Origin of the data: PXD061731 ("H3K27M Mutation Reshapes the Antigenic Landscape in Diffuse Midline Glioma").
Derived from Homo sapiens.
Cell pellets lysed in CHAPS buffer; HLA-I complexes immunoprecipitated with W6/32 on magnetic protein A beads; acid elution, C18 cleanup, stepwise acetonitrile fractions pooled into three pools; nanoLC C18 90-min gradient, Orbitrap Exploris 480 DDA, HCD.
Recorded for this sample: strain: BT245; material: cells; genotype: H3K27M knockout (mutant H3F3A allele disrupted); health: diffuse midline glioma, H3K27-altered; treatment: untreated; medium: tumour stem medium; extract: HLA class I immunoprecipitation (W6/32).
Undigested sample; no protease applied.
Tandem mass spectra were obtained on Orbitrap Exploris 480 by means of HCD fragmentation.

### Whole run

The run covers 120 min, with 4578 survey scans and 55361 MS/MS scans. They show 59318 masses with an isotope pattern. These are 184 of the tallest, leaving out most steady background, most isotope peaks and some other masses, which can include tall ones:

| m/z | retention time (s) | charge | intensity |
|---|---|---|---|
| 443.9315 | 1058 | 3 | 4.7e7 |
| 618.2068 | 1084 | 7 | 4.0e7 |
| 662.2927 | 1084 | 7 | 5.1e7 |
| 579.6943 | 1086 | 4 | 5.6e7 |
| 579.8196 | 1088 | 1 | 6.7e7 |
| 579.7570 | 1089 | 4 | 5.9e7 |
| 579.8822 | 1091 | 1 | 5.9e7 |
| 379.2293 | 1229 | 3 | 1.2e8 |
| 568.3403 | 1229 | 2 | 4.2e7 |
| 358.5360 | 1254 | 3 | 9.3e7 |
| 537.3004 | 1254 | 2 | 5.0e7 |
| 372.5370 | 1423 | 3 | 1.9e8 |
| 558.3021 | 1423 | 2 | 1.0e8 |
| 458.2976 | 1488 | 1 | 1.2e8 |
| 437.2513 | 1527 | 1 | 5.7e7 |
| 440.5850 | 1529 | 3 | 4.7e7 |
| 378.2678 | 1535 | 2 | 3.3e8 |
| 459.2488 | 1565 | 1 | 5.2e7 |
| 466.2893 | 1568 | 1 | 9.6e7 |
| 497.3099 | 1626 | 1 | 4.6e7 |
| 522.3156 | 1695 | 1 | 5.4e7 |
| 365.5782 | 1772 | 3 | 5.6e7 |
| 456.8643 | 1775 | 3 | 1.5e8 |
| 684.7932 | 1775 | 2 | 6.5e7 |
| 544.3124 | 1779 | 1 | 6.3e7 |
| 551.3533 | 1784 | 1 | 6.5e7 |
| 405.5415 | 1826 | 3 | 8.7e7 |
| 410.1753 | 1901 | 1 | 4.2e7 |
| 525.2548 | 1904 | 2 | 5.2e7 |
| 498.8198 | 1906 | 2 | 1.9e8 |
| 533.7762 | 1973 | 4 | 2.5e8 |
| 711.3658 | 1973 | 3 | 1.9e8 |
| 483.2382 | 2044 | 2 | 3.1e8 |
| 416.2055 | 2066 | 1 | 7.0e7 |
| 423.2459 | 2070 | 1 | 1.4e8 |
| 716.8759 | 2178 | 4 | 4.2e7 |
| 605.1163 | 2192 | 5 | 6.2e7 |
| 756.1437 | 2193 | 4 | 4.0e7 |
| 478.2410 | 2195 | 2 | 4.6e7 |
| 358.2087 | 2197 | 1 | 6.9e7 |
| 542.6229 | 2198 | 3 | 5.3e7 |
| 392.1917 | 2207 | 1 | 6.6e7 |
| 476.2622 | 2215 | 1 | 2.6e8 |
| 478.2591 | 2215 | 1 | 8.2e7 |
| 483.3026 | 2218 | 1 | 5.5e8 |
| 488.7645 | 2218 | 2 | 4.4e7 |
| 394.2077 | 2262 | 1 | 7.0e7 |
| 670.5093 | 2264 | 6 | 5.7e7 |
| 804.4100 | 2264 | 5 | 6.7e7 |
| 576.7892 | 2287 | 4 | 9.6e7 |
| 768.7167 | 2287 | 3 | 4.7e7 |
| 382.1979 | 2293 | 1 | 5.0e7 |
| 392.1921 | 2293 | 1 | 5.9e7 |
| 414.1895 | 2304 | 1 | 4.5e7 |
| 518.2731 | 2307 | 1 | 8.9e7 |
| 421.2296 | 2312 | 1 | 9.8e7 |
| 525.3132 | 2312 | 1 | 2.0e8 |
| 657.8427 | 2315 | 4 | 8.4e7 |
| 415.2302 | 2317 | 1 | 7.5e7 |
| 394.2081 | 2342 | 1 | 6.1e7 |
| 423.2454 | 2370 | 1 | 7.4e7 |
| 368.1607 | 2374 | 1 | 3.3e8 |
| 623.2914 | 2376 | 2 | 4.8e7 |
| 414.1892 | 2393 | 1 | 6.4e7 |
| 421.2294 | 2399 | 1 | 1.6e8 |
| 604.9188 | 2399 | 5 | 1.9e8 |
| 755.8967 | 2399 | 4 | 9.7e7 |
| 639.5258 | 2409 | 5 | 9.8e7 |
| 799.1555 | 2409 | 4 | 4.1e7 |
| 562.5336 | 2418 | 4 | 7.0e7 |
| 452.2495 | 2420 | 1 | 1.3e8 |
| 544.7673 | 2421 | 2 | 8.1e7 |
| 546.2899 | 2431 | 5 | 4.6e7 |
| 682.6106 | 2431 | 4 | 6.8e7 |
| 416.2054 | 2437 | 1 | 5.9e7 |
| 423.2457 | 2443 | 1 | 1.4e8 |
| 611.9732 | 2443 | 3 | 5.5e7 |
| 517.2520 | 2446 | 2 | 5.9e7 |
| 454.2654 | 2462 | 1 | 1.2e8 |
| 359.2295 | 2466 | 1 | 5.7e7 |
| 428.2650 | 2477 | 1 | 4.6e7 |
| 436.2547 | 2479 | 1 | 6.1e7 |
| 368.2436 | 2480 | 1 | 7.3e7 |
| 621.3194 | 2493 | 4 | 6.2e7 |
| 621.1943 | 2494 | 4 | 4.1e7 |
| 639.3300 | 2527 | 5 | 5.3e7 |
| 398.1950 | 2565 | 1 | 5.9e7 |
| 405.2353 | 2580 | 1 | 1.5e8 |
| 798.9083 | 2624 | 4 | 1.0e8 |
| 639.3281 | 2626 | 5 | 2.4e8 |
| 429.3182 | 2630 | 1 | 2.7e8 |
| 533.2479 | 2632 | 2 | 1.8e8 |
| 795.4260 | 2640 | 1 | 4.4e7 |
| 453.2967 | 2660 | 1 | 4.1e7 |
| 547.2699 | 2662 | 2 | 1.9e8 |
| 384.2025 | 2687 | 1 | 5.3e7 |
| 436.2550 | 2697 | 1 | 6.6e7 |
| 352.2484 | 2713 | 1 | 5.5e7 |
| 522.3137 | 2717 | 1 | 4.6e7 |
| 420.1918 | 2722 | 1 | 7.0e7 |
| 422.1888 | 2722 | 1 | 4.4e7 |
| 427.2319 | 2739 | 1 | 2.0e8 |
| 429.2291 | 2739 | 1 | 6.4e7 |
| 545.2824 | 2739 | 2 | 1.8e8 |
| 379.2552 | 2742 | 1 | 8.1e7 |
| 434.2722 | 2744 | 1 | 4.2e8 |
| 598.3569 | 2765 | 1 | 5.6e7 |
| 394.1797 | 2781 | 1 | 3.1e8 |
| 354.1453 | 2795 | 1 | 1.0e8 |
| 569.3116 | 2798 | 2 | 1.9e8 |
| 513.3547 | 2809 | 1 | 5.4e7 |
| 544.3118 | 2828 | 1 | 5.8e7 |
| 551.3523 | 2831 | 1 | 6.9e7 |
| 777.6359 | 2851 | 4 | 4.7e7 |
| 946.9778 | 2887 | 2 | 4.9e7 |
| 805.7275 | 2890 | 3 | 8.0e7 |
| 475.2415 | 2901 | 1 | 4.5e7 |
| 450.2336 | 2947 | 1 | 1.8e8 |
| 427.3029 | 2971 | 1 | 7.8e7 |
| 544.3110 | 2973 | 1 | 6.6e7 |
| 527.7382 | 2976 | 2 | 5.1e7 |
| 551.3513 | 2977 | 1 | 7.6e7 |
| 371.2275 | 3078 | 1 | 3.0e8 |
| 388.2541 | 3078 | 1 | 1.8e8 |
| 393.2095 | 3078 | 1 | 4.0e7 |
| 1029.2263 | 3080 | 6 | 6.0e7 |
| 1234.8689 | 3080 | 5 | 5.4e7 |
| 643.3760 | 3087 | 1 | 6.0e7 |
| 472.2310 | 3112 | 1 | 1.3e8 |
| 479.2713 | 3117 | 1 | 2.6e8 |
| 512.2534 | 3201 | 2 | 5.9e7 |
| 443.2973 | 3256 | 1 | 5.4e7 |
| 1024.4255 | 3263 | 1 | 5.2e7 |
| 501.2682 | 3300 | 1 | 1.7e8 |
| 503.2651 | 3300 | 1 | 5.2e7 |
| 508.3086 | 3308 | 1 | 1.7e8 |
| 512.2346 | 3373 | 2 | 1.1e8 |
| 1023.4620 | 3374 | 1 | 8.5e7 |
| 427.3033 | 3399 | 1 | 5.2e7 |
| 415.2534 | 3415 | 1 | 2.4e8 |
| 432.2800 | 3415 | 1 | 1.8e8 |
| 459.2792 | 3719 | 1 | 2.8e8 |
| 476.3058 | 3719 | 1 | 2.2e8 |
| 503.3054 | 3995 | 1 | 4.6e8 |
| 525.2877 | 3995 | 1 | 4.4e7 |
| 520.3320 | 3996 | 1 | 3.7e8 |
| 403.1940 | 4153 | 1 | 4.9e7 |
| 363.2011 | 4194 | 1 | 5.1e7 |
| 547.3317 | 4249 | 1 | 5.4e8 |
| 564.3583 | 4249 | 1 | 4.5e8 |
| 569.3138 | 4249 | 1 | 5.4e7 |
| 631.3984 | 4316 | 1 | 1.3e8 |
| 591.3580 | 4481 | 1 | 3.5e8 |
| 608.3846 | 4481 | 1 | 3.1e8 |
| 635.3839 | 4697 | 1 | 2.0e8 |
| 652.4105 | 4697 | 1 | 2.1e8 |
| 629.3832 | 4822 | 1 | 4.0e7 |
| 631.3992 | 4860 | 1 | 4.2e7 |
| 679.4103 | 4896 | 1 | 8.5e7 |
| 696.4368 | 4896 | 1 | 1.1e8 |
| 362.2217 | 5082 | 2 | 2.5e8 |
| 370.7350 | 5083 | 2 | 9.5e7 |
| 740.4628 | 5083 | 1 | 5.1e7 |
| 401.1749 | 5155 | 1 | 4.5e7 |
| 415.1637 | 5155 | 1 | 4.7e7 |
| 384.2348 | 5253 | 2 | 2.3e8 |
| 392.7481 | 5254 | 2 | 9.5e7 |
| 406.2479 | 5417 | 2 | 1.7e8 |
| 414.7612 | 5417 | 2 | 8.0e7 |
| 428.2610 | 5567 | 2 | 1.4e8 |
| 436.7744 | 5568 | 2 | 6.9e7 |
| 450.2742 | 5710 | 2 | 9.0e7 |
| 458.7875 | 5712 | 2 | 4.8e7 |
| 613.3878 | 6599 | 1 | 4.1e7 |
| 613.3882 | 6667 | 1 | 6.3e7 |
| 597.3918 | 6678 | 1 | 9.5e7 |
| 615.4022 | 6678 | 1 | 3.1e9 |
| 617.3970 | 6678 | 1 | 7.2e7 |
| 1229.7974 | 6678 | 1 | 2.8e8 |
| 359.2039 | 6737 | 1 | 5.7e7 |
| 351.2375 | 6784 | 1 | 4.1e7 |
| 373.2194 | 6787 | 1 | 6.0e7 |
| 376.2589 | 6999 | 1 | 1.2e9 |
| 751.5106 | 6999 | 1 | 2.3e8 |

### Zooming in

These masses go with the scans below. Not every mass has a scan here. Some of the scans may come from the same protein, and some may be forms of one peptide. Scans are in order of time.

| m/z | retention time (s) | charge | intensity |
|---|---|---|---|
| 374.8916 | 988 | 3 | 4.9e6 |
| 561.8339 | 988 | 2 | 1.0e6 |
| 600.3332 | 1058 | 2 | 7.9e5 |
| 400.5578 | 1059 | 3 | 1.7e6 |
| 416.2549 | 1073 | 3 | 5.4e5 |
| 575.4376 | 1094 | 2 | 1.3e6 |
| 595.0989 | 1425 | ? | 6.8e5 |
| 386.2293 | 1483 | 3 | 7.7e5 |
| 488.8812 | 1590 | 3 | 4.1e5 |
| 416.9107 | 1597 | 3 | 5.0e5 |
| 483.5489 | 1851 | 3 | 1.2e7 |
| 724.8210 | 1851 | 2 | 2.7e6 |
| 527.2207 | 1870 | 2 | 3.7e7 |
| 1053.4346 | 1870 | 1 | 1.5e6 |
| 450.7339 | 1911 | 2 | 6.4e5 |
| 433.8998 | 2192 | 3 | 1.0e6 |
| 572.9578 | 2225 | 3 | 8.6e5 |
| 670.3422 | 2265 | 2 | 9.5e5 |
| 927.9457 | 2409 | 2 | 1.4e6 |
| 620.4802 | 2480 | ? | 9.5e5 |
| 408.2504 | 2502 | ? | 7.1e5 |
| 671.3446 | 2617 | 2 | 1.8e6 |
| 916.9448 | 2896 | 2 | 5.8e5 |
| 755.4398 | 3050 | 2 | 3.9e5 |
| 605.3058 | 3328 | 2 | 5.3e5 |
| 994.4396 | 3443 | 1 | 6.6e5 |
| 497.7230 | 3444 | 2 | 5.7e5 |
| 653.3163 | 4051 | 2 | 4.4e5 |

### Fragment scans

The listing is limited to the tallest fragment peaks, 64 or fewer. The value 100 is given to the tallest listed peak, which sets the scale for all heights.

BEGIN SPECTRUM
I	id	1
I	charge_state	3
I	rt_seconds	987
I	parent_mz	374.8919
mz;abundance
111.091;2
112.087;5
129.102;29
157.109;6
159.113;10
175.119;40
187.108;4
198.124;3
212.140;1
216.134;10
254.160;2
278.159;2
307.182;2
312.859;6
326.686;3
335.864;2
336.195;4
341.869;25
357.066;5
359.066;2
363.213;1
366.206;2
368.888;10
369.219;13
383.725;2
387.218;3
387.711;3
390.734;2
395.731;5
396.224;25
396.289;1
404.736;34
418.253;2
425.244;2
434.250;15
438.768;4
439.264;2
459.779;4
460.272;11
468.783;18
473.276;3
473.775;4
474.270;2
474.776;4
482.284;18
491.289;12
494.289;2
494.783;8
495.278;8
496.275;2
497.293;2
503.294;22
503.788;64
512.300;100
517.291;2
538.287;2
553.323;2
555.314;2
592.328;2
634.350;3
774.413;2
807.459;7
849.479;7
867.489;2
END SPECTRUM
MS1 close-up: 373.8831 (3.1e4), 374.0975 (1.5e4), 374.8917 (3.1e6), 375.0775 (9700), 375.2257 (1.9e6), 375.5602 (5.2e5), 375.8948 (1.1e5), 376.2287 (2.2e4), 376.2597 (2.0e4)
Matches: {"VSKPRHSRR": "very high, 99%"}
Marked peaks: {"y1": 175.119, "y3": 418.253, "y4": 555.314, "y4^2+": 278.159, "y6^2+": 404.736, "y7^2+": 468.783, "y7^3+": 312.859, "y8^2+": 512.300, "y8^3+": 341.869, "b2": 187.108, "b8^2+": 474.776, "y1-H2O": 157.109, "y4-NH3": 538.287, "y6-H2O^2+": 395.731, "y6-NH3^2+": 396.224, "y7-H2O^2+": 459.779, "y7-NH3^2+": 460.272, "y8-H2O^2+": 503.294, "y8-NH3^2+": 503.788, "a2": 159.113, "prec-H2O^3+": 368.888, "prec-NH3^3+": 369.219, "int(SK-H2O)": 198.124, "int(SK)": 216.134, "int(PR)": 254.160, "int(PRHSR)": 634.350, "Imm-R-NH3": 112.087}

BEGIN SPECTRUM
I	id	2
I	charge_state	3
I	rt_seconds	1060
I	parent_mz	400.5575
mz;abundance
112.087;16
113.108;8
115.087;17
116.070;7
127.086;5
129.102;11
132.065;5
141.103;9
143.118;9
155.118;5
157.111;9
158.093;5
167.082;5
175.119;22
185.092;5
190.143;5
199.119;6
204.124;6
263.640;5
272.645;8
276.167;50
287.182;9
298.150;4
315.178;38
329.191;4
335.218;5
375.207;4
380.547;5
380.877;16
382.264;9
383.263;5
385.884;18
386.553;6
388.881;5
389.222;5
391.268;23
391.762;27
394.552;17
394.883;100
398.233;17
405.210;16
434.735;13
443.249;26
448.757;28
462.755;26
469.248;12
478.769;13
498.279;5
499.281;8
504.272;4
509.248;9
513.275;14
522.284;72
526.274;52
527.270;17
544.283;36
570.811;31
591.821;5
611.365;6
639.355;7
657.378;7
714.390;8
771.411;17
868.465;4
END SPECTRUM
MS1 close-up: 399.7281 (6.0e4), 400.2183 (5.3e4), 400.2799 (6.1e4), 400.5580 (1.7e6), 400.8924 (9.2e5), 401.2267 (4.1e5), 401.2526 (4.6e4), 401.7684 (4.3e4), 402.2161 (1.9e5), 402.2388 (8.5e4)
Matches: {"RSAPGGIRETR": "very high, 99%"}
Marked peaks: {"y1": 175.119, "y2": 276.167, "y3": 405.210, "y8^2+": 443.249, "y9^2+": 478.769, "y10^2+": 522.284, "b3": 315.178, "b3^2+": 158.093, "b5": 469.248, "b6": 526.274, "b6^2+": 263.640, "b7": 639.355, "b8^2+": 398.233, "b9^2+": 462.755, "b10^2+": 513.275, "y4-NH3": 544.283, "y4-NH3^2+": 272.645, "y5-NH3^2+": 329.191, "y6-NH3": 714.390, "y7-NH3": 771.411, "y8-NH3": 868.465, "y8-NH3^2+": 434.735, "b3-NH3": 298.150, "b6-NH3": 509.248, "b10-H2O^2+": 504.272, "a3": 287.182, "a6": 498.279, "a7": 611.365, "prec-H2O^3+": 394.552, "prec-NH3^3+": 394.883, "Imm-R-NH3": 112.087}

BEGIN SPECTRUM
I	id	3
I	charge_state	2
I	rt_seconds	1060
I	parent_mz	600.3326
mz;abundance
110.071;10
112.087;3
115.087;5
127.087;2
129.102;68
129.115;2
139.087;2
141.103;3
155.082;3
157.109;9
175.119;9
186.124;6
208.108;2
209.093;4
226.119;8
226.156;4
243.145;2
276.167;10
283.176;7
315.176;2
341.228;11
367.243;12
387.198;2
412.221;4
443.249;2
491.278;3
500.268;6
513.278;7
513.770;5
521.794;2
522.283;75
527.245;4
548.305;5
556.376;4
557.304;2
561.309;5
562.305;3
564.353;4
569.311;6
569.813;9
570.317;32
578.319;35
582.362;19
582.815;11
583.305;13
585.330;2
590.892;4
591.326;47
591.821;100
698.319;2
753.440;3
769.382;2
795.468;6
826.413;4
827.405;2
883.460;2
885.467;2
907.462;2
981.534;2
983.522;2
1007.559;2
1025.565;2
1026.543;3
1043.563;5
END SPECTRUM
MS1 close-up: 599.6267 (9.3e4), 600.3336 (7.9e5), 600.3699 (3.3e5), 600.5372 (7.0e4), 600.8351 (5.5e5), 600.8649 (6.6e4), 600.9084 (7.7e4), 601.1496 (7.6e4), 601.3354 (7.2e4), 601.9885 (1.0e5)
Same neutral mass as scan 2, in a different charge state and at about the same time. Recurring here: that scan's b3, b10^2+, y1, y2, y8^2+ and y10^2+.
Matches: {"RSAPGGIRETR": "very high, 99%"}
Marked peaks: {"y1": 175.119, "y2": 276.167, "y4": 561.309, "y8^2+": 443.249, "y10": 1043.563, "y10^2+": 522.283, "b3": 315.176, "b8": 795.468, "b10^2+": 513.278, "y1-H2O": 157.109, "y3-H2O": 387.198, "y10-NH3": 1026.543, "y10-NH3^2+": 513.770, "a1": 129.115, "prec-H2O^2+": 591.326, "prec-NH3^2+": 591.821, "int(PG-CO)": 127.087, "int(PG)": 155.082, "int(APG)": 226.119, "Imm-R-NH3": 112.087}

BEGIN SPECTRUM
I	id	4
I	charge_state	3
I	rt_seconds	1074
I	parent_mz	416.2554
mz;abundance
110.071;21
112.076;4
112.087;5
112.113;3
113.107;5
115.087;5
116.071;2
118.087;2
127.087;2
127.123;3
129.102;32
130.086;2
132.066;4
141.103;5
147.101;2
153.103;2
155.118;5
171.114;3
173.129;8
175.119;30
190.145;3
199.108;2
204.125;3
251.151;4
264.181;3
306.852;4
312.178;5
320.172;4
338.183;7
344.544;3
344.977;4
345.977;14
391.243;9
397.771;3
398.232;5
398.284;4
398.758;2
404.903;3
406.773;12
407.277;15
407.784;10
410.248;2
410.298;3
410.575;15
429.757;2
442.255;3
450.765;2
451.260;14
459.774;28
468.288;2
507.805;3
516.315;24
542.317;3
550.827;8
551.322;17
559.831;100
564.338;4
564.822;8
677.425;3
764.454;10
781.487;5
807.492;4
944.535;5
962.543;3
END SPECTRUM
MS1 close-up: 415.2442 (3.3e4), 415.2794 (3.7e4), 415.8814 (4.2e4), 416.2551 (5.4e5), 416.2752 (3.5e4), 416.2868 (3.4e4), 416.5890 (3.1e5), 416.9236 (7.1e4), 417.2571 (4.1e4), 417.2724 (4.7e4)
Matches: {"KSLHSIIRHR": "very high, 99%"}
Marked peaks: {"y1": 175.119, "y2": 312.178, "y6": 781.487, "y6^2+": 391.243, "y7^2+": 459.774, "y7^3+": 306.852, "y8^2+": 516.315, "y8^3+": 344.544, "y9^2+": 559.831, "y4-NH3": 564.338, "y5-NH3": 677.425, "y6-NH3": 764.454, "y7-H2O^2+": 450.765, "y8-NH3^2+": 507.805, "y9-H2O^2+": 550.827, "y9-NH3^2+": 551.322, "b2-NH3": 199.108, "prec-H2O^3+": 410.248, "prec-NH3^3+": 410.575, "int(LH)": 251.151, "int(SLH-H2O)": 320.172, "int(SLH)": 338.183, "Imm-H": 110.071, "Imm-R-NH3": 112.087}

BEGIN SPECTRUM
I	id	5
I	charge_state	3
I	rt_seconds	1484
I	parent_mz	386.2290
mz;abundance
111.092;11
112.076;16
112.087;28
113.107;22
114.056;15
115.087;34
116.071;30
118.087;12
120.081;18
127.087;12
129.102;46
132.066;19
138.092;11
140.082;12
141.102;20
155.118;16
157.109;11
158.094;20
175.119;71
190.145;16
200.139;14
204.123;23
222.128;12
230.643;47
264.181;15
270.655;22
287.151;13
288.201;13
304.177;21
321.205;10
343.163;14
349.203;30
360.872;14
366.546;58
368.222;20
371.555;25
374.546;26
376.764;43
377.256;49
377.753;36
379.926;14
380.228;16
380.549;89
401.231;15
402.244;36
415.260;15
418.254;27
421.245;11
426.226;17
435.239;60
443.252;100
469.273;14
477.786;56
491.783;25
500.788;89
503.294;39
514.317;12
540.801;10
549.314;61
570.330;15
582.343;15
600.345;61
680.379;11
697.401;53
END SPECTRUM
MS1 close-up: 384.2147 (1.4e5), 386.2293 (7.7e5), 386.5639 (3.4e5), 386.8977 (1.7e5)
Matches: {"RFRPPTNLR": "very high, 99%"}
Marked peaks: {"y1": 175.119, "y2": 288.201, "y3": 402.244, "y4": 503.294, "y5": 600.345, "y6": 697.401, "y6^2+": 349.203, "y8^2+": 500.788, "b2": 304.177, "b3^2+": 230.643, "b7^2+": 435.239, "b8^2+": 491.783, "y1-H2O": 157.109, "y1-NH3": 158.094, "y6-NH3": 680.379, "b2-NH3": 287.151, "b3-NH3": 443.252, "b3-NH3^2+": 222.128, "b4-NH3^2+": 270.655, "prec-H2O^3+": 380.228, "prec-NH3^3+": 380.549, "int(FRP)": 401.231, "Imm-R-NH3": 112.087, "Imm-F": 120.081}

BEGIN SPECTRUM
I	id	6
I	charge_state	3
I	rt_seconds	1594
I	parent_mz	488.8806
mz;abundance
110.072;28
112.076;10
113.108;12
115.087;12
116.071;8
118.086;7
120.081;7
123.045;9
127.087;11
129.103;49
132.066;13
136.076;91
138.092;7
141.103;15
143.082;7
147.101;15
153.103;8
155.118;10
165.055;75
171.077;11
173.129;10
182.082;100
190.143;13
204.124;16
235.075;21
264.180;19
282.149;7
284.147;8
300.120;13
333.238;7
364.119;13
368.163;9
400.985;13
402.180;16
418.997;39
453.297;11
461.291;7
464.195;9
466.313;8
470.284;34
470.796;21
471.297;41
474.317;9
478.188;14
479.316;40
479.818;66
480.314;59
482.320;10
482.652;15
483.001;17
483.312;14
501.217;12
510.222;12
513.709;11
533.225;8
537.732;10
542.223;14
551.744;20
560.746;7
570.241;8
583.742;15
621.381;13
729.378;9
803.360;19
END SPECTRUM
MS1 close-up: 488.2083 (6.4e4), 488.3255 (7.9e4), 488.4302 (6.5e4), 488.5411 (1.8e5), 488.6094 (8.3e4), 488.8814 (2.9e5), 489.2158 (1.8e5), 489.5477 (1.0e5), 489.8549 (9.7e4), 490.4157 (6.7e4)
Matches: {"M[+15.9949]SEPHYGHAGTVY": "very high, 99%"}
Marked peaks: {"y1": 182.082, "b2": 235.075, "b3": 364.119, "b8^2+": 478.188, "b9^2+": 513.709, "b10^2+": 542.223, "b2-CH4SO": 171.077, "b3-CH4SO": 300.120, "b11-H2O^2+": 583.742, "Imm-H": 110.072, "Imm-Y": 136.076}

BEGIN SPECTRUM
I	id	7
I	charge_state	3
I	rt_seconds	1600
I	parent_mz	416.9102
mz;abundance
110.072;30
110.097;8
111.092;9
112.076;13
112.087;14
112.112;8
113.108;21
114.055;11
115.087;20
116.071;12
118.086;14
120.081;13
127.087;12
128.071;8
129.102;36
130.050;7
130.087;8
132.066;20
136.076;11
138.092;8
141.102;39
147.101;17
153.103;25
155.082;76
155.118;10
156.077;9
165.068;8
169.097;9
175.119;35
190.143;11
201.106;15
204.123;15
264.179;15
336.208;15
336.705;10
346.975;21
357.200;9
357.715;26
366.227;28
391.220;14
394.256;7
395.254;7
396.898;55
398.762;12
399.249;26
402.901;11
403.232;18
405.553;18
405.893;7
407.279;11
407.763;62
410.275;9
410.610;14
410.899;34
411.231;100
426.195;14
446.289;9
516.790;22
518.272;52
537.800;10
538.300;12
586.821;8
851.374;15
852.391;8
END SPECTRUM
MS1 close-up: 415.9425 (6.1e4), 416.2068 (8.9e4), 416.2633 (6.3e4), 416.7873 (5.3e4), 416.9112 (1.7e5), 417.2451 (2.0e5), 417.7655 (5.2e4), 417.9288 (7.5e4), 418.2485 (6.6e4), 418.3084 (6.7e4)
Matches: {"RVFDMIRRR": "low, 60%"}
Marked peaks: {"y1": 175.119, "y5^2+": 366.227, "b4": 518.272, "b8^2+": 537.800, "y5-NH3^2+": 357.715, "y8-NH3^2+": 538.300, "b2-NH3^2+": 120.081, "prec-H2O^3+": 410.899, "prec-NH3^3+": 411.231, "Imm-R-NH3": 112.087}

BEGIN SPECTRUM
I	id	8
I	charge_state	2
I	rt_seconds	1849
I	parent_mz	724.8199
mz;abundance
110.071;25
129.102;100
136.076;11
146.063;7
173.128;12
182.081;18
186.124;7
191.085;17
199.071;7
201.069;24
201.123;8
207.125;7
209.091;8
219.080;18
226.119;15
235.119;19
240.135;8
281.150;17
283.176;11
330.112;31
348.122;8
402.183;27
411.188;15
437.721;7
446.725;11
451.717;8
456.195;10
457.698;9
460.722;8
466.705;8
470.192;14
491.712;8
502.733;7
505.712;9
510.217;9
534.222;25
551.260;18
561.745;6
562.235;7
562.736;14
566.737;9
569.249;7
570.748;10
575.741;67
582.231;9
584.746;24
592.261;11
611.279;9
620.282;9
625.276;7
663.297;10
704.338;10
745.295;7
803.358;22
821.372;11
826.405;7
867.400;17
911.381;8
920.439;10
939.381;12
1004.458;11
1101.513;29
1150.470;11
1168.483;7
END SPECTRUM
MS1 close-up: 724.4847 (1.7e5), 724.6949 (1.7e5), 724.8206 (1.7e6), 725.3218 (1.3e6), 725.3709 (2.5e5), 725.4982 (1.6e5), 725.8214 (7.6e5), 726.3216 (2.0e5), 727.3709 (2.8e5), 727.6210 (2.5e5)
Compared with scan 6, the neutral mass is about 15.99 Da lighter. Shared peaks include scan 6's y1. Moved by the same mass, divided by the ion's charge: that scan's b2 to 219.080, b3 to 348.122, b8^2+ to 470.192, b9^2+ to 505.712, b10^2+ to 534.222.
Matches: {"MSEPHYGHAGTVY": "very high, 99%"}
Marked peaks: {"y1": 182.081, "y2": 281.150, "y7": 704.338, "y8": 867.400, "y9": 1004.458, "y9^2+": 502.733, "y10": 1101.513, "y10^2+": 551.260, "b2": 219.080, "b3": 348.122, "b5": 582.231, "b6": 745.295, "b8": 939.381, "b8^2+": 470.192, "b9^2+": 505.712, "b10^2+": 534.222, "b11": 1168.483, "b11^2+": 584.746, "b2-H2O": 201.069, "b3-H2O": 330.112, "b11-H2O": 1150.470, "b11-H2O^2+": 575.741, "b12-H2O^2+": 625.276, "a2": 191.085, "a8": 911.381, "int(TV-CO)": 173.128, "int(TV)": 201.123, "int(PH-CO)": 207.125, "int(PH)": 235.119, "int(PHYGH)": 592.261, "int(PHYGHA)": 663.297, "Imm-H": 110.071, "Imm-Y": 136.076}

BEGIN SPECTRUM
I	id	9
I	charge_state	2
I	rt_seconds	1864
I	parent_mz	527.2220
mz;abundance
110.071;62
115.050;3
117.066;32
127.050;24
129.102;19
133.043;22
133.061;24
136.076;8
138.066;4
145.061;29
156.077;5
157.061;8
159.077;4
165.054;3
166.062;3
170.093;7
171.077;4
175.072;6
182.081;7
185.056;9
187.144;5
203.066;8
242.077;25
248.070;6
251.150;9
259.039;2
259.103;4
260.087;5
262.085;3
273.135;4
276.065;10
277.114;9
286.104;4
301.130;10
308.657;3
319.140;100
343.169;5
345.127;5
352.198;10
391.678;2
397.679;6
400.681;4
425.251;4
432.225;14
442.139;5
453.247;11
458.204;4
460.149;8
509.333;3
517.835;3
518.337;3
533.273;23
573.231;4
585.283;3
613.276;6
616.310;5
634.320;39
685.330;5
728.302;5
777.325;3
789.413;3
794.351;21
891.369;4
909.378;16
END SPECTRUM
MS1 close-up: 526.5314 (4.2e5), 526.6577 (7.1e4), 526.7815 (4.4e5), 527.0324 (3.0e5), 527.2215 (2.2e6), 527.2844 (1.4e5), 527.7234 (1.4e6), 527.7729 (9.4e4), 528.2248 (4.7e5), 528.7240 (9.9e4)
Matches: {"GSDC[+57.0215]TTIHY": "very high, 99%"}
Marked peaks: {"y1": 182.081, "y2": 319.140, "y3": 432.225, "y4": 533.273, "y5": 634.320, "y6": 794.351, "y6^2+": 397.679, "y7": 909.378, "b2": 145.061, "b3": 260.087, "y2-H2O": 301.130, "y5-H2O": 616.310, "y5-H2O^2+": 308.657, "y7-H2O": 891.369, "b2-H2O": 127.050, "b3-H2O": 242.077, "a2": 117.066, "int(SD-CO)": 175.072, "int(SD-H2O)": 185.056, "int(SD)": 203.066, "int(DC[+57.0215]-CO)": 248.070, "int(IH)": 251.150, "int(C[+57.0215]T)": 262.085, "int(DC[+57.0215])": 276.065, "int(TIH)": 352.198, "int(TTIH)": 453.247, "Imm-H": 110.071, "Imm-C(cam)": 133.043, "Imm-Y": 136.076}

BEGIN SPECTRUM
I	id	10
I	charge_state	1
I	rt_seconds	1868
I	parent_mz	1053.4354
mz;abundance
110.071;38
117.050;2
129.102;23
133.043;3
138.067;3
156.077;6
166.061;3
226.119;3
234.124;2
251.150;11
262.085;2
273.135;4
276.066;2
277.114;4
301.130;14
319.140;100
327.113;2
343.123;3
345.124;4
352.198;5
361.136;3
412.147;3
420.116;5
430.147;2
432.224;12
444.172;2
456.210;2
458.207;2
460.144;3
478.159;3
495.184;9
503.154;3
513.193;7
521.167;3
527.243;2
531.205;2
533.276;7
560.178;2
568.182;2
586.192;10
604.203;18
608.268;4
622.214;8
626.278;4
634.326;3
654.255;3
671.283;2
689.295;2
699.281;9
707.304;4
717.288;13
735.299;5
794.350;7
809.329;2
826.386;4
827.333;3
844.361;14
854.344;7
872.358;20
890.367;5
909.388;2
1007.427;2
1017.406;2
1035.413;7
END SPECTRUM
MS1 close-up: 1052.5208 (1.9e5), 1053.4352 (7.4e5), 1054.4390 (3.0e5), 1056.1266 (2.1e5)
Same neutral mass as scan 9, in a different charge state and at about the same time. Recurring here: scan 9's y2, y3, y4, y5, y6 and y7.
Matches: {"GSDC[+57.0215]TTIHY": "very high, 99%"}
Marked peaks: {"y2": 319.140, "y3": 432.224, "y4": 533.276, "y5": 634.326, "y6": 794.350, "y7": 909.388, "b4": 420.116, "b5": 521.167, "b6": 622.214, "b7": 735.299, "b8": 872.358, "y2-H2O": 301.130, "b5-H2O": 503.154, "b6-H2O": 604.203, "b7-H2O": 717.288, "b8-H2O": 854.344, "a7": 707.304, "a8": 844.361, "prec-H2O": 1035.413, "int(IH)": 251.150, "int(C[+57.0215]T)": 262.085, "int(DC[+57.0215])": 276.066, "int(TIH)": 352.198, "int(DC[+57.0215]TT)": 478.159, "Imm-H": 110.071, "Imm-C(cam)": 133.043}

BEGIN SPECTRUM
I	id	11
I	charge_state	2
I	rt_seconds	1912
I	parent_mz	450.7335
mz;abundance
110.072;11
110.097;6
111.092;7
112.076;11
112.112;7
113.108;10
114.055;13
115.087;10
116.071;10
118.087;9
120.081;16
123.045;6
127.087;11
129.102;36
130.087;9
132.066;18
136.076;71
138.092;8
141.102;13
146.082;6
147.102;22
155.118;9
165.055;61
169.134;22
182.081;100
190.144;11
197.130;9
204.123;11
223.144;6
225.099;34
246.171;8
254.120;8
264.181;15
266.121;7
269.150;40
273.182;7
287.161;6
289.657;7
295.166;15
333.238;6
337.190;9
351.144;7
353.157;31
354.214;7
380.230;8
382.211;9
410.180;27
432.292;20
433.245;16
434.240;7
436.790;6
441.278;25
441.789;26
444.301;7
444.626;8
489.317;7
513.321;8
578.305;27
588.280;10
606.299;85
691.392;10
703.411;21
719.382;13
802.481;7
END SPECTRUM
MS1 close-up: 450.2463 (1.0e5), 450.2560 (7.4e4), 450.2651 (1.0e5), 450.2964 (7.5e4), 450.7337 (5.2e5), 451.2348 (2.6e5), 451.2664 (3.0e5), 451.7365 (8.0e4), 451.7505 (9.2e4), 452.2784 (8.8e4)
Matches: {"SHQGPVIY": "very high, 99%"}
Marked peaks: {"y1": 182.081, "y2": 295.166, "b2": 225.099, "b3": 353.157, "b4": 410.180, "b5^2+": 254.120, "b6": 606.299, "b7": 719.382, "a6": 578.305, "a7": 691.392, "int(QGPV)": 382.211, "Imm-H": 110.072, "Imm-Y": 136.076}

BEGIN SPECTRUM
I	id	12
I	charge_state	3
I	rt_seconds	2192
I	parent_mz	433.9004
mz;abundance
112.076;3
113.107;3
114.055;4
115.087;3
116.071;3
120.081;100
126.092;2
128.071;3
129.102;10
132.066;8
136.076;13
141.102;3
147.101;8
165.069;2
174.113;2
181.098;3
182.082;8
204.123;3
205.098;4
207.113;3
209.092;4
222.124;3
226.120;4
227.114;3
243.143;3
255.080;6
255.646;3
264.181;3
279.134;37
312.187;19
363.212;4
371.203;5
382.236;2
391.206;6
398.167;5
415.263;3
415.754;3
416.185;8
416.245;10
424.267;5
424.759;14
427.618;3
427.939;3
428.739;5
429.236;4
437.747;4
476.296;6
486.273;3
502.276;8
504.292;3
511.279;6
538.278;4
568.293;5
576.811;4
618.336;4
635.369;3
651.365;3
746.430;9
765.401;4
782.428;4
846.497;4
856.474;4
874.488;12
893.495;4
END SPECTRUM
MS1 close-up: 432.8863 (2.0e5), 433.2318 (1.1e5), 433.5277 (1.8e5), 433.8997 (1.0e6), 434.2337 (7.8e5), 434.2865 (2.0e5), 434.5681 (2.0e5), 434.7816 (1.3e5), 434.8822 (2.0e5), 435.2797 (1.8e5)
Matches: {"FSRFLNKQPY": "very high, 99%"}
Marked peaks: {"y1": 182.082, "y2": 279.134, "y9^2+": 576.811, "b3": 391.206, "b4": 538.278, "b5": 651.365, "b6": 765.401, "b7": 893.495, "b8^2+": 511.279, "y9-NH3^2+": 568.293, "b8-H2O^2+": 502.276, "a2": 207.113, "a3": 363.212, "int(QP)": 226.120, "int(NK)": 243.143, "int(NKQ)": 371.203, "int(SRFL)": 504.292, "Imm-F": 120.081, "Imm-Y": 136.076}

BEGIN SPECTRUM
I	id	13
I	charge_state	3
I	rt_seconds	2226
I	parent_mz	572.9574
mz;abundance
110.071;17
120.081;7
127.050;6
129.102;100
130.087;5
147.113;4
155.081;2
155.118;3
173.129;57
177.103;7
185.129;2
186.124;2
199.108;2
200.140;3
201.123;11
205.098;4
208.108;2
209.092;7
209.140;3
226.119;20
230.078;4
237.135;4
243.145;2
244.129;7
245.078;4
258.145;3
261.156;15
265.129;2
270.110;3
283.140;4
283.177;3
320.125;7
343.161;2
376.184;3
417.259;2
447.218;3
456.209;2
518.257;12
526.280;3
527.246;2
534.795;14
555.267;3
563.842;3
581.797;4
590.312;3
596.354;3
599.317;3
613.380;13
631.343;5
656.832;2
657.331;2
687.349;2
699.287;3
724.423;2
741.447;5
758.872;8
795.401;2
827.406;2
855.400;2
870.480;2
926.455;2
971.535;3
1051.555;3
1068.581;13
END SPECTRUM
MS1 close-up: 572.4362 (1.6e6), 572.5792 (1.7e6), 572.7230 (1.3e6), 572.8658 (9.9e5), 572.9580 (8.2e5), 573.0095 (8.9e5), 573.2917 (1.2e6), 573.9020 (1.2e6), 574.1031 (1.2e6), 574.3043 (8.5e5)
Matches: {"SLGFDEPTEQPVRKN": "very high, 99%"}
Marked peaks: {"y2": 261.156, "y3": 417.259, "y5": 613.380, "y6": 741.447, "y7": 870.480, "y8": 971.535, "y9": 1068.581, "y9^2+": 534.795, "y10^2+": 599.317, "y11^2+": 656.832, "y13^2+": 758.872, "b2": 201.123, "b3": 258.145, "y2-H2O": 243.145, "y2-NH3": 244.129, "y5-NH3": 596.354, "y9-NH3": 1051.555, "y9-NH3^2+": 526.280, "y10-H2O^2+": 590.312, "a2": 173.129, "int(GFD)": 320.125, "int(PTEQ)": 456.209, "Imm-F": 120.081, "y11^2+ isotope": 657.331}

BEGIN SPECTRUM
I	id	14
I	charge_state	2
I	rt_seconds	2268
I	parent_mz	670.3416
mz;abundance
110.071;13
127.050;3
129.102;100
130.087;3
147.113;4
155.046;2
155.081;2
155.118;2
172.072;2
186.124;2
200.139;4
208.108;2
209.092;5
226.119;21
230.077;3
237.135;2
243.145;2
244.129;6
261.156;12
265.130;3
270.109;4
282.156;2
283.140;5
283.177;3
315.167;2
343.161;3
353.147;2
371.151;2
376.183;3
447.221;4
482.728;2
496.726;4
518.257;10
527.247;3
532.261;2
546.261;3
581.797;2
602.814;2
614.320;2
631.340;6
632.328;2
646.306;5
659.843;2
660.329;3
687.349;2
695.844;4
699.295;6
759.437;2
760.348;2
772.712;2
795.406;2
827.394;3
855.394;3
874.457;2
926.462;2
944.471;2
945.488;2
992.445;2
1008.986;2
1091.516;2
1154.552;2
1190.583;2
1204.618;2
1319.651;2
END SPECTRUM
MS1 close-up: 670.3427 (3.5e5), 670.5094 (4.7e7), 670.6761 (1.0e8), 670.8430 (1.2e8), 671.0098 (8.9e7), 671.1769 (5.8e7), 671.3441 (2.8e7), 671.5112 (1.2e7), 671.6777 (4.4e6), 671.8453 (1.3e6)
Matches: no confident match

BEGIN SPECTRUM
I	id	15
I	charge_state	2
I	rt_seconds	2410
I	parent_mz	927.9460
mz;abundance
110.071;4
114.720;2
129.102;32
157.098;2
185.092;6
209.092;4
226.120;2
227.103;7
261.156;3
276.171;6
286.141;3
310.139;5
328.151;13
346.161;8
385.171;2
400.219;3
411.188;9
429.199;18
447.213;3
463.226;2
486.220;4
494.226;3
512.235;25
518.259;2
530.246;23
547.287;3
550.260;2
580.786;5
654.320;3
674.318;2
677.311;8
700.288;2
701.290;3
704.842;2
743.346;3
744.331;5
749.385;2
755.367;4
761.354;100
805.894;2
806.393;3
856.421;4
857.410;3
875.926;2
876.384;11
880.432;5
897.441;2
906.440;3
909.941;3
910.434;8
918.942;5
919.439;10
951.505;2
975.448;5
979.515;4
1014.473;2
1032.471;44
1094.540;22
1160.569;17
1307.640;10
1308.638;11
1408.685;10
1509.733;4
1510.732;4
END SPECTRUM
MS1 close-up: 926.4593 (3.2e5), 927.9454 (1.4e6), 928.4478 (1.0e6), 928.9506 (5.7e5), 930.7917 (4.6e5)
Matches: {"[+42.0106]-TTTTTFKGVDPNSRNSS": "very high, 99%"}
Marked peaks: {"y4": 463.226, "y5": 550.260, "y7": 761.354, "y8": 876.384, "y9": 975.448, "y10": 1032.471, "y11": 1160.569, "y11^2+": 580.786, "y12": 1307.640, "y12^2+": 654.320, "y13": 1408.685, "y13^2+": 704.842, "y14": 1509.733, "y14^2+": 755.367, "y15^2+": 805.894, "y16^2+": 856.421, "b3": 346.161, "b4": 447.213, "b8": 880.432, "b9": 979.515, "b10": 1094.540, "y7-H2O": 743.346, "y7-NH3": 744.331, "y10-H2O": 1014.473, "b2-H2O": 227.103, "b3-H2O": 328.151, "b4-H2O": 429.199, "b5-H2O": 530.246, "b6-H2O": 677.311, "b7-NH3": 806.393, "prec-H2O^2+": 918.942, "prec-NH3^2+": 919.439, "int(GV-CO)": 129.102, "int(GV)": 157.098, "int(FK)": 276.171, "int(KGVD)": 400.219, "y12 isotope": 1308.638, "y14 isotope": 1510.732}

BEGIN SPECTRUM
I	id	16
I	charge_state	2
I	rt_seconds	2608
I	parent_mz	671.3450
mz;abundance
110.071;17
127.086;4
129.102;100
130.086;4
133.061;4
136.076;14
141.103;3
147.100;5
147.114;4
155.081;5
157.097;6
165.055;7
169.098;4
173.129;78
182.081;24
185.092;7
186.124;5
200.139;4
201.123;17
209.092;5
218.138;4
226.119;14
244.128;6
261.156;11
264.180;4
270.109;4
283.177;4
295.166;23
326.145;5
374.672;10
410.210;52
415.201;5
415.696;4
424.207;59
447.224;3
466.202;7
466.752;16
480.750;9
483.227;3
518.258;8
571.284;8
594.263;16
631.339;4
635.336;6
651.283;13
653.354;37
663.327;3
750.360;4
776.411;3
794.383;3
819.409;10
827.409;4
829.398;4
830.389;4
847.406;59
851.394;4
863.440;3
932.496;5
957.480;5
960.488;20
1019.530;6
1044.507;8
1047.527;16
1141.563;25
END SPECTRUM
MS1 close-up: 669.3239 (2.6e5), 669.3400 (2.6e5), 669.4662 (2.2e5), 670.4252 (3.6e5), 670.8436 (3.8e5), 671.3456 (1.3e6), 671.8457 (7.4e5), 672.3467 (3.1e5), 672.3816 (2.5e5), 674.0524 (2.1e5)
Compared with scan 11, the neutral mass is about 441.22 Da heavier. Shared peaks include that scan's y1 and y2. Moved by the same mass: scan 11's b3 to 794.383 (b8 here), b4 to 851.394 (b9 here), b6 to 1047.527 (b11 here).
Matches: {"SLPSGSHQGPVIY": "very high, 99%"}
Marked peaks: {"y1": 182.081, "y2": 295.166, "y9": 957.480, "y10": 1044.507, "y11": 1141.563, "y11^2+": 571.284, "b2": 201.123, "b8": 794.383, "b9": 851.394, "b11": 1047.527, "a2": 173.129, "a11": 1019.530, "int(PSGSH)": 466.202, "int(PSGSHQ)": 594.263, "Imm-H": 110.071, "Imm-Y": 136.076}

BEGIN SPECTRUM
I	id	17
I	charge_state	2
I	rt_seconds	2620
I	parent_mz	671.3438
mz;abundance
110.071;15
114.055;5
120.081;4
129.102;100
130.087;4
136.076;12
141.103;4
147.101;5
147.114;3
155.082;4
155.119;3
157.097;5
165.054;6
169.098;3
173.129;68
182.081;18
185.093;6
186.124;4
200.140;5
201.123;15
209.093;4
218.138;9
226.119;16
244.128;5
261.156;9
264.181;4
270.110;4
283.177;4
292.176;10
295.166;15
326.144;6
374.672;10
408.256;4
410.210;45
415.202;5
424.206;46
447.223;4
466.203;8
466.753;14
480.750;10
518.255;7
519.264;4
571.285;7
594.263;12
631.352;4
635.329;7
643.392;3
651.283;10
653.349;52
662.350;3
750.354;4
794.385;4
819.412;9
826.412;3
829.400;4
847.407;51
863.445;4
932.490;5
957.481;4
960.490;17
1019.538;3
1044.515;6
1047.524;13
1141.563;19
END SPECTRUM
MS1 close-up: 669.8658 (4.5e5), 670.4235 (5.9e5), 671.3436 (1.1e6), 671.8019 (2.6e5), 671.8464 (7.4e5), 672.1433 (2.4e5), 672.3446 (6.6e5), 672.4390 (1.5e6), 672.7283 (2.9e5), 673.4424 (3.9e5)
Same precursor as scan 16 and at about the same time. The peaks in common include scan 16's b8, b11, y1, y2, y9, y10, y11 and y11^2+.
Matches: {"SLPSGSHQGPVIY": "very high, 99%"}
Marked peaks: {"y1": 182.081, "y2": 295.166, "y9": 957.481, "y10": 1044.515, "y11": 1141.563, "y11^2+": 571.285, "b2": 201.123, "b8": 794.385, "b11": 1047.524, "a2": 173.129, "int(PSGSH)": 466.203, "int(PSGSHQ)": 594.263, "Imm-H": 110.071, "Imm-Y": 136.076}

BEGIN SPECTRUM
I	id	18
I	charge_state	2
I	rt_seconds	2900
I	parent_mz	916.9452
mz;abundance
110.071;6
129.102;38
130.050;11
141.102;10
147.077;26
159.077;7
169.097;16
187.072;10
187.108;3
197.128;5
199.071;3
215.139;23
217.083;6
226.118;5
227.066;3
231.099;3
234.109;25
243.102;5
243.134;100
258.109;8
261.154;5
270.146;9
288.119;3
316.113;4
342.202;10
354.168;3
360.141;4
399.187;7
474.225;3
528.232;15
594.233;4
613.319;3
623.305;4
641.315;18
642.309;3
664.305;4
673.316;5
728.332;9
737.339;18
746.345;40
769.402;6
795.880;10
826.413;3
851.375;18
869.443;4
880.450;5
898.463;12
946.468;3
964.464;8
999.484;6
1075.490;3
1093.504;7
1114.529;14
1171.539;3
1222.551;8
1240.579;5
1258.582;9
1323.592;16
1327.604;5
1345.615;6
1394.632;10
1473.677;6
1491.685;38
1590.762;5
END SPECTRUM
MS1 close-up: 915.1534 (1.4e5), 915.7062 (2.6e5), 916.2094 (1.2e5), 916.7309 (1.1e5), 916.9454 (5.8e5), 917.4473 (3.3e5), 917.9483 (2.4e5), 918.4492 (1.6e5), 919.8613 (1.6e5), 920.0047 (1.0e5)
Matches: {"LEVPATEEIKETDGSSQ": "very high, 99%"}
Marked peaks: {"y1": 147.077, "y2": 234.109, "y6": 594.233, "y8": 851.375, "y9": 964.464, "y10": 1093.504, "y11": 1222.551, "y12": 1323.592, "y13": 1394.632, "y14": 1491.685, "y14^2+": 746.345, "y15": 1590.762, "y15^2+": 795.880, "b2": 243.134, "b3": 342.202, "y1-NH3": 130.050, "y2-NH3": 217.083, "y9-NH3^2+": 474.225, "y10-H2O": 1075.490, "y14-H2O": 1473.677, "y14-H2O^2+": 737.339, "a2": 215.139, "int(PA-CO)": 141.102, "int(PA)": 169.097, "int(VP)": 197.128, "int(TE)": 231.099, "int(PAT)": 270.146, "int(TEE)": 360.141, "int(PATE)": 399.187, "int(PATEE)": 528.232, "int(PATEEI)": 641.315}

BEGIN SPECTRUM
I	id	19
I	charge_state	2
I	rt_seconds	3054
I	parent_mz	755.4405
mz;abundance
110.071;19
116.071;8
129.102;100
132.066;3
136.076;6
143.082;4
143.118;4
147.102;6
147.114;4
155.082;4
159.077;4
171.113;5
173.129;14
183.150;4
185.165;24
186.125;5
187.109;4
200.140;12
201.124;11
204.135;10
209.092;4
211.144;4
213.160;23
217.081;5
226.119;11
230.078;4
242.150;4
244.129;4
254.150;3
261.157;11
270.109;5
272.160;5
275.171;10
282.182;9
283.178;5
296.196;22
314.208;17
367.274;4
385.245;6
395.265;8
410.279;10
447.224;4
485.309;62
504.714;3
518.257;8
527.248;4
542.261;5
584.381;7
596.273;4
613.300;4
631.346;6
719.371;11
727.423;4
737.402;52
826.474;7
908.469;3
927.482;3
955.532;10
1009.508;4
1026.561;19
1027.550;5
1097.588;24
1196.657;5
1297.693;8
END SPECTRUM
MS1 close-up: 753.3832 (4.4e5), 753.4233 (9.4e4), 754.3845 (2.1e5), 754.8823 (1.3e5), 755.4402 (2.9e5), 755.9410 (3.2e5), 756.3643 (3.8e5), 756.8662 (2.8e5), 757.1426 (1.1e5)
Matches: {"VLTVAAENQVPLAKG": "very high, 99%"}
Marked peaks: {"y2": 204.135, "y3": 275.171, "y5": 485.309, "y6": 584.381, "y8": 826.474, "y9": 955.532, "y10": 1026.561, "y11": 1097.588, "y12": 1196.657, "y13": 1297.693, "b2": 213.160, "b3": 314.208, "y2-H2O": 186.125, "y2-NH3": 187.109, "b3-H2O": 296.196, "b4-H2O": 395.265, "b9-H2O": 908.469, "a2": 185.165, "int(VAA)": 242.150, "int(TVA-H2O)": 254.150, "int(TVA)": 272.160, "int(PLA)": 282.182, "int(LTVA)": 385.245, "int(PLAK)": 410.279}

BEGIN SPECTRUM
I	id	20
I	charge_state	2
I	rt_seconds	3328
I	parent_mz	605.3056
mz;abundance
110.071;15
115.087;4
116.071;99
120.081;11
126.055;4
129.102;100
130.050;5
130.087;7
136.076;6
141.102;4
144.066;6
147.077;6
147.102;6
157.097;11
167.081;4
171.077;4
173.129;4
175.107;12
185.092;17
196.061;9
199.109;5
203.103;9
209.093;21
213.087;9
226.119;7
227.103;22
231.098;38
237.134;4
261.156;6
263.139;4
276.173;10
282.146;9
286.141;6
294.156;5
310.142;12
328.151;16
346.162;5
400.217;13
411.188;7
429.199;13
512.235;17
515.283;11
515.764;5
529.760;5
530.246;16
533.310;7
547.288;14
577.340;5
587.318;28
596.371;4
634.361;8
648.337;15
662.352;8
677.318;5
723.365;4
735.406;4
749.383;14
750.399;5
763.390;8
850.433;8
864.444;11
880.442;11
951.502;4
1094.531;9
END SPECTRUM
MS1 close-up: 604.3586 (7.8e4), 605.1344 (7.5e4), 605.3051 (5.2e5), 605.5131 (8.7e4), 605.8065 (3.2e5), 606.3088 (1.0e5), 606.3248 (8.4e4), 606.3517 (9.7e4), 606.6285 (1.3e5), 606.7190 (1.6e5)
Compared with scan 15, this peptide measures about 645.28 Da lighter. Recurring here: that scan's b3, b8 and b10. Moved by the same mass: that scan's y7 to 116.071 (y1 here), y8 to 231.098 (y2 here), y11 to 515.283 (y5 here), y12 to 662.352 (y6 here), y14 to 864.444 (y8 here).
Matches: {"[+42.0106]-TTTTTFKGVDP": "very high, 99%"}
Marked peaks: {"y1": 116.071, "y2": 231.098, "y5": 515.283, "y6": 662.352, "y8": 864.444, "b1": 144.066, "b3": 346.162, "b8": 880.442, "b10": 1094.531, "y2-H2O": 213.087, "b2-H2O": 227.103, "b3-H2O": 328.151, "b4-H2O": 429.199, "b5-H2O": 530.246, "b6-H2O": 677.318, "int(KGVD)": 400.217, "Imm-F": 120.081}

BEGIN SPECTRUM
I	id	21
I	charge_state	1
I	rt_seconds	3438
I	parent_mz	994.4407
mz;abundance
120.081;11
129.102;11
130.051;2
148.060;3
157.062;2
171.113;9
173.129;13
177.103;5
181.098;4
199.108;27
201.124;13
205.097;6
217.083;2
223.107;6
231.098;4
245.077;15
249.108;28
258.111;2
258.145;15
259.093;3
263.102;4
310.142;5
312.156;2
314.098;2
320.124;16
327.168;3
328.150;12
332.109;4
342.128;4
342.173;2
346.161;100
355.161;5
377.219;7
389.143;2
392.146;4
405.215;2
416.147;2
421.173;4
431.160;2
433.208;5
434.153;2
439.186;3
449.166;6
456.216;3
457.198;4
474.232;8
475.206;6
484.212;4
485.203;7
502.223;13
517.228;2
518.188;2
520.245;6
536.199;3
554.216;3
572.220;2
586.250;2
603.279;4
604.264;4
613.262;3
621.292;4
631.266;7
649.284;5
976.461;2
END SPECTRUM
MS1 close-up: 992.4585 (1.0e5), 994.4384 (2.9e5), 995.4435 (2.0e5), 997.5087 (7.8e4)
Compared with scan 13, this peptide measures about 722.42 Da lighter. Recurring here: that scan's b2 and b3. Moved by the same mass: scan 13's y7 to 148.060 (y1 here), y9 to 346.161 (y3 here).
Matches: {"SLGFDEPTE": "very high, 99%"}
Marked peaks: {"y1": 148.060, "y2": 249.108, "y3": 346.161, "y4": 475.206, "b2": 201.124, "b3": 258.145, "b4": 405.215, "b5": 520.245, "b6": 649.284, "y1-H2O": 130.051, "y2-H2O": 231.098, "y3-H2O": 328.150, "y4-H2O": 457.198, "y5-H2O": 572.220, "b6-H2O": 631.266, "a2": 173.129, "a4": 377.219, "a6": 621.292, "int(LG)": 171.113, "int(GF-CO)": 177.103, "int(PT-H2O)": 181.098, "int(PT)": 199.108, "int(GF)": 205.097, "int(DE-CO)": 217.083, "int(DE)": 245.077, "int(FD)": 263.102, "int(GFD)": 320.124, "int(DEP)": 342.128, "int(FDE)": 392.146, "int(LGFD)": 433.208, "int(GFDE)": 449.166, "Imm-F": 120.081}

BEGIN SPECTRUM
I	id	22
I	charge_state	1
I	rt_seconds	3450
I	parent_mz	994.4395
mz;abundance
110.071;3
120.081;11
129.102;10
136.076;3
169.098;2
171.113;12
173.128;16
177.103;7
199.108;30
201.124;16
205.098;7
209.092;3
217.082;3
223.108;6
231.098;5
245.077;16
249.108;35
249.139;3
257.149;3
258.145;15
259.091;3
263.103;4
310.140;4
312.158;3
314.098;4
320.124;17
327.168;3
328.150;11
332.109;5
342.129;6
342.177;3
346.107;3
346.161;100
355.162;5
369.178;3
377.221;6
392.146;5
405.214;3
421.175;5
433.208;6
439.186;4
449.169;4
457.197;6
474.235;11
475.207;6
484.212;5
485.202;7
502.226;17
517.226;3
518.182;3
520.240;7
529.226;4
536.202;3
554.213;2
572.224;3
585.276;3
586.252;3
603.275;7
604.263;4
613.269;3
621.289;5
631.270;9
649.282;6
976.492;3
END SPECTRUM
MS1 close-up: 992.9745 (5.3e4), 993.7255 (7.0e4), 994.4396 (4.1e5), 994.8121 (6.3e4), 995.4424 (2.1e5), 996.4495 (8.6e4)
Same precursor as scan 21 and at about the same time. The peaks in common include scan 21's b2, b3, b4, b5, b6, y2, y3 and y4.
Matches: {"SLGFDEPTE": "very high, 99%"}
Marked peaks: {"y2": 249.108, "y3": 346.161, "y4": 475.207, "b2": 201.124, "b3": 258.145, "b4": 405.214, "b5": 520.240, "b6": 649.282, "y2-H2O": 231.098, "y3-H2O": 328.150, "y4-H2O": 457.197, "y5-H2O": 572.224, "b5-H2O": 502.226, "b6-H2O": 631.270, "a2": 173.128, "a4": 377.221, "a6": 621.289, "int(LG)": 171.113, "int(GF-CO)": 177.103, "int(PT)": 199.108, "int(GF)": 205.098, "int(DE-CO)": 217.082, "int(DE)": 245.077, "int(FD)": 263.103, "int(GFD)": 320.124, "int(DEP)": 342.129, "int(FDE)": 392.146, "int(LGFD)": 433.208, "int(GFDE)": 449.169, "Imm-F": 120.081}

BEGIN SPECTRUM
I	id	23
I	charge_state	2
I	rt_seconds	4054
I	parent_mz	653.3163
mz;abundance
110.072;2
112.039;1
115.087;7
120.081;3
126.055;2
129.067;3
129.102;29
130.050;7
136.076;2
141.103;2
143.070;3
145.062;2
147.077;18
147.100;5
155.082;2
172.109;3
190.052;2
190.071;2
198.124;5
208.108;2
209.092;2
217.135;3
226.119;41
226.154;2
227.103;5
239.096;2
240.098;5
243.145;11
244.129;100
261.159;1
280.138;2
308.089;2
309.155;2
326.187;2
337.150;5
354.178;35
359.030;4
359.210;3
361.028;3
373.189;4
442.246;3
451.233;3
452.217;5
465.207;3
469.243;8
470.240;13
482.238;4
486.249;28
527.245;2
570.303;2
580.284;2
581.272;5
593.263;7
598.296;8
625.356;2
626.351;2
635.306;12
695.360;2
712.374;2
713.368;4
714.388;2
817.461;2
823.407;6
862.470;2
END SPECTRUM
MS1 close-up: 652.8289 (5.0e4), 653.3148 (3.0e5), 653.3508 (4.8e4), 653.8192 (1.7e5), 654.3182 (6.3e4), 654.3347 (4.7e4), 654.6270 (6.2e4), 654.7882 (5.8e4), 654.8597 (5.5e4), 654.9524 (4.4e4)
Matches: unidentified

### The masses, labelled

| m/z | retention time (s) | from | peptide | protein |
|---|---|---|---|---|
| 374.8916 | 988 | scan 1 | VSKPRHSRR | RPL36 |
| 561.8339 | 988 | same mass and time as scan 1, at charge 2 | VSKPRHSRR | RPL36 |
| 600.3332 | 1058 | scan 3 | RSAPGGIRETR | MLF2 |
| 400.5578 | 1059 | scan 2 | RSAPGGIRETR | MLF2 |
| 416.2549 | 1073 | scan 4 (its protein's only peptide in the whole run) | KSLHSIIRHR | TTLL12 (rests on one peptide) |
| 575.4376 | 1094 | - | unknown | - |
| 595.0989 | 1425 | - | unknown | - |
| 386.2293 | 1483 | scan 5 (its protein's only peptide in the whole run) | RFRPPTNLR | IL17D (rests on one peptide) |
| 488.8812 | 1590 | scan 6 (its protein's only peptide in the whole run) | M[+15.9949]SEPHYGHAGTVY | KLHL9 (or a close relative) (rests on one peptide) |
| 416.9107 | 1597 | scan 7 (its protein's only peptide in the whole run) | RVFDMIRRR (uncertain) | EIF4A3, if the peptide is right (rests on one peptide) |
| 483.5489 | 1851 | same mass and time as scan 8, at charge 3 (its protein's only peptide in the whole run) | MSEPHYGHAGTVY | KLHL9 (or a close relative) (rests on one peptide) |
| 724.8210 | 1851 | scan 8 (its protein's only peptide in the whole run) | MSEPHYGHAGTVY | KLHL9 (or a close relative) (rests on one peptide) |
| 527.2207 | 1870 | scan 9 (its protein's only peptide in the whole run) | GSDC[+57.0215]TTIHY | TP53 (rests on one peptide) |
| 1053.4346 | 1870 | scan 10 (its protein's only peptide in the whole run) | GSDC[+57.0215]TTIHY | TP53 (rests on one peptide) |
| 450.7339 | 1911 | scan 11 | SHQGPVIY | MPZL1 |
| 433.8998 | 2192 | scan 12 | FSRFLNKQPY | CTSA |
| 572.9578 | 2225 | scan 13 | SLGFDEPTEQPVRKN | JPT1 |
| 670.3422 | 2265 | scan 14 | unknown | - |
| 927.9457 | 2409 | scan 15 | [+42.0106]-TTTTTFKGVDPNSRNSS | JPT1 |
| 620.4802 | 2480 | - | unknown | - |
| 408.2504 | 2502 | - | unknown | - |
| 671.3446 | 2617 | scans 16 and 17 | SLPSGSHQGPVIY | MPZL1 |
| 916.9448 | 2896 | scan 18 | LEVPATEEIKETDGSSQ | GTF2I |
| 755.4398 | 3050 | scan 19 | VLTVAAENQVPLAKG | CDH2 |
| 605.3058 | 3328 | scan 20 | [+42.0106]-TTTTTFKGVDP | JPT1 |
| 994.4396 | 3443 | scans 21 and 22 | SLGFDEPTE | JPT1 |
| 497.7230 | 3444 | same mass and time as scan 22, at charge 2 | SLGFDEPTE | JPT1 |
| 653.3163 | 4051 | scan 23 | unknown | - |

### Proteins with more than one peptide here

- Scans 11, 16 and 17: 2 peptides of Myelin protein zero-like protein 1 (MPZL1, O95297). These scans cover residues 229-241 of its 269 residues.
- Scans 13, 15, 20, 21 and 22: 4 peptides of Jupiter microtubule associated homolog 1 (JPT1, Q9UK76). These scans cover residues 2-18 and 31-45 of its 154 residues.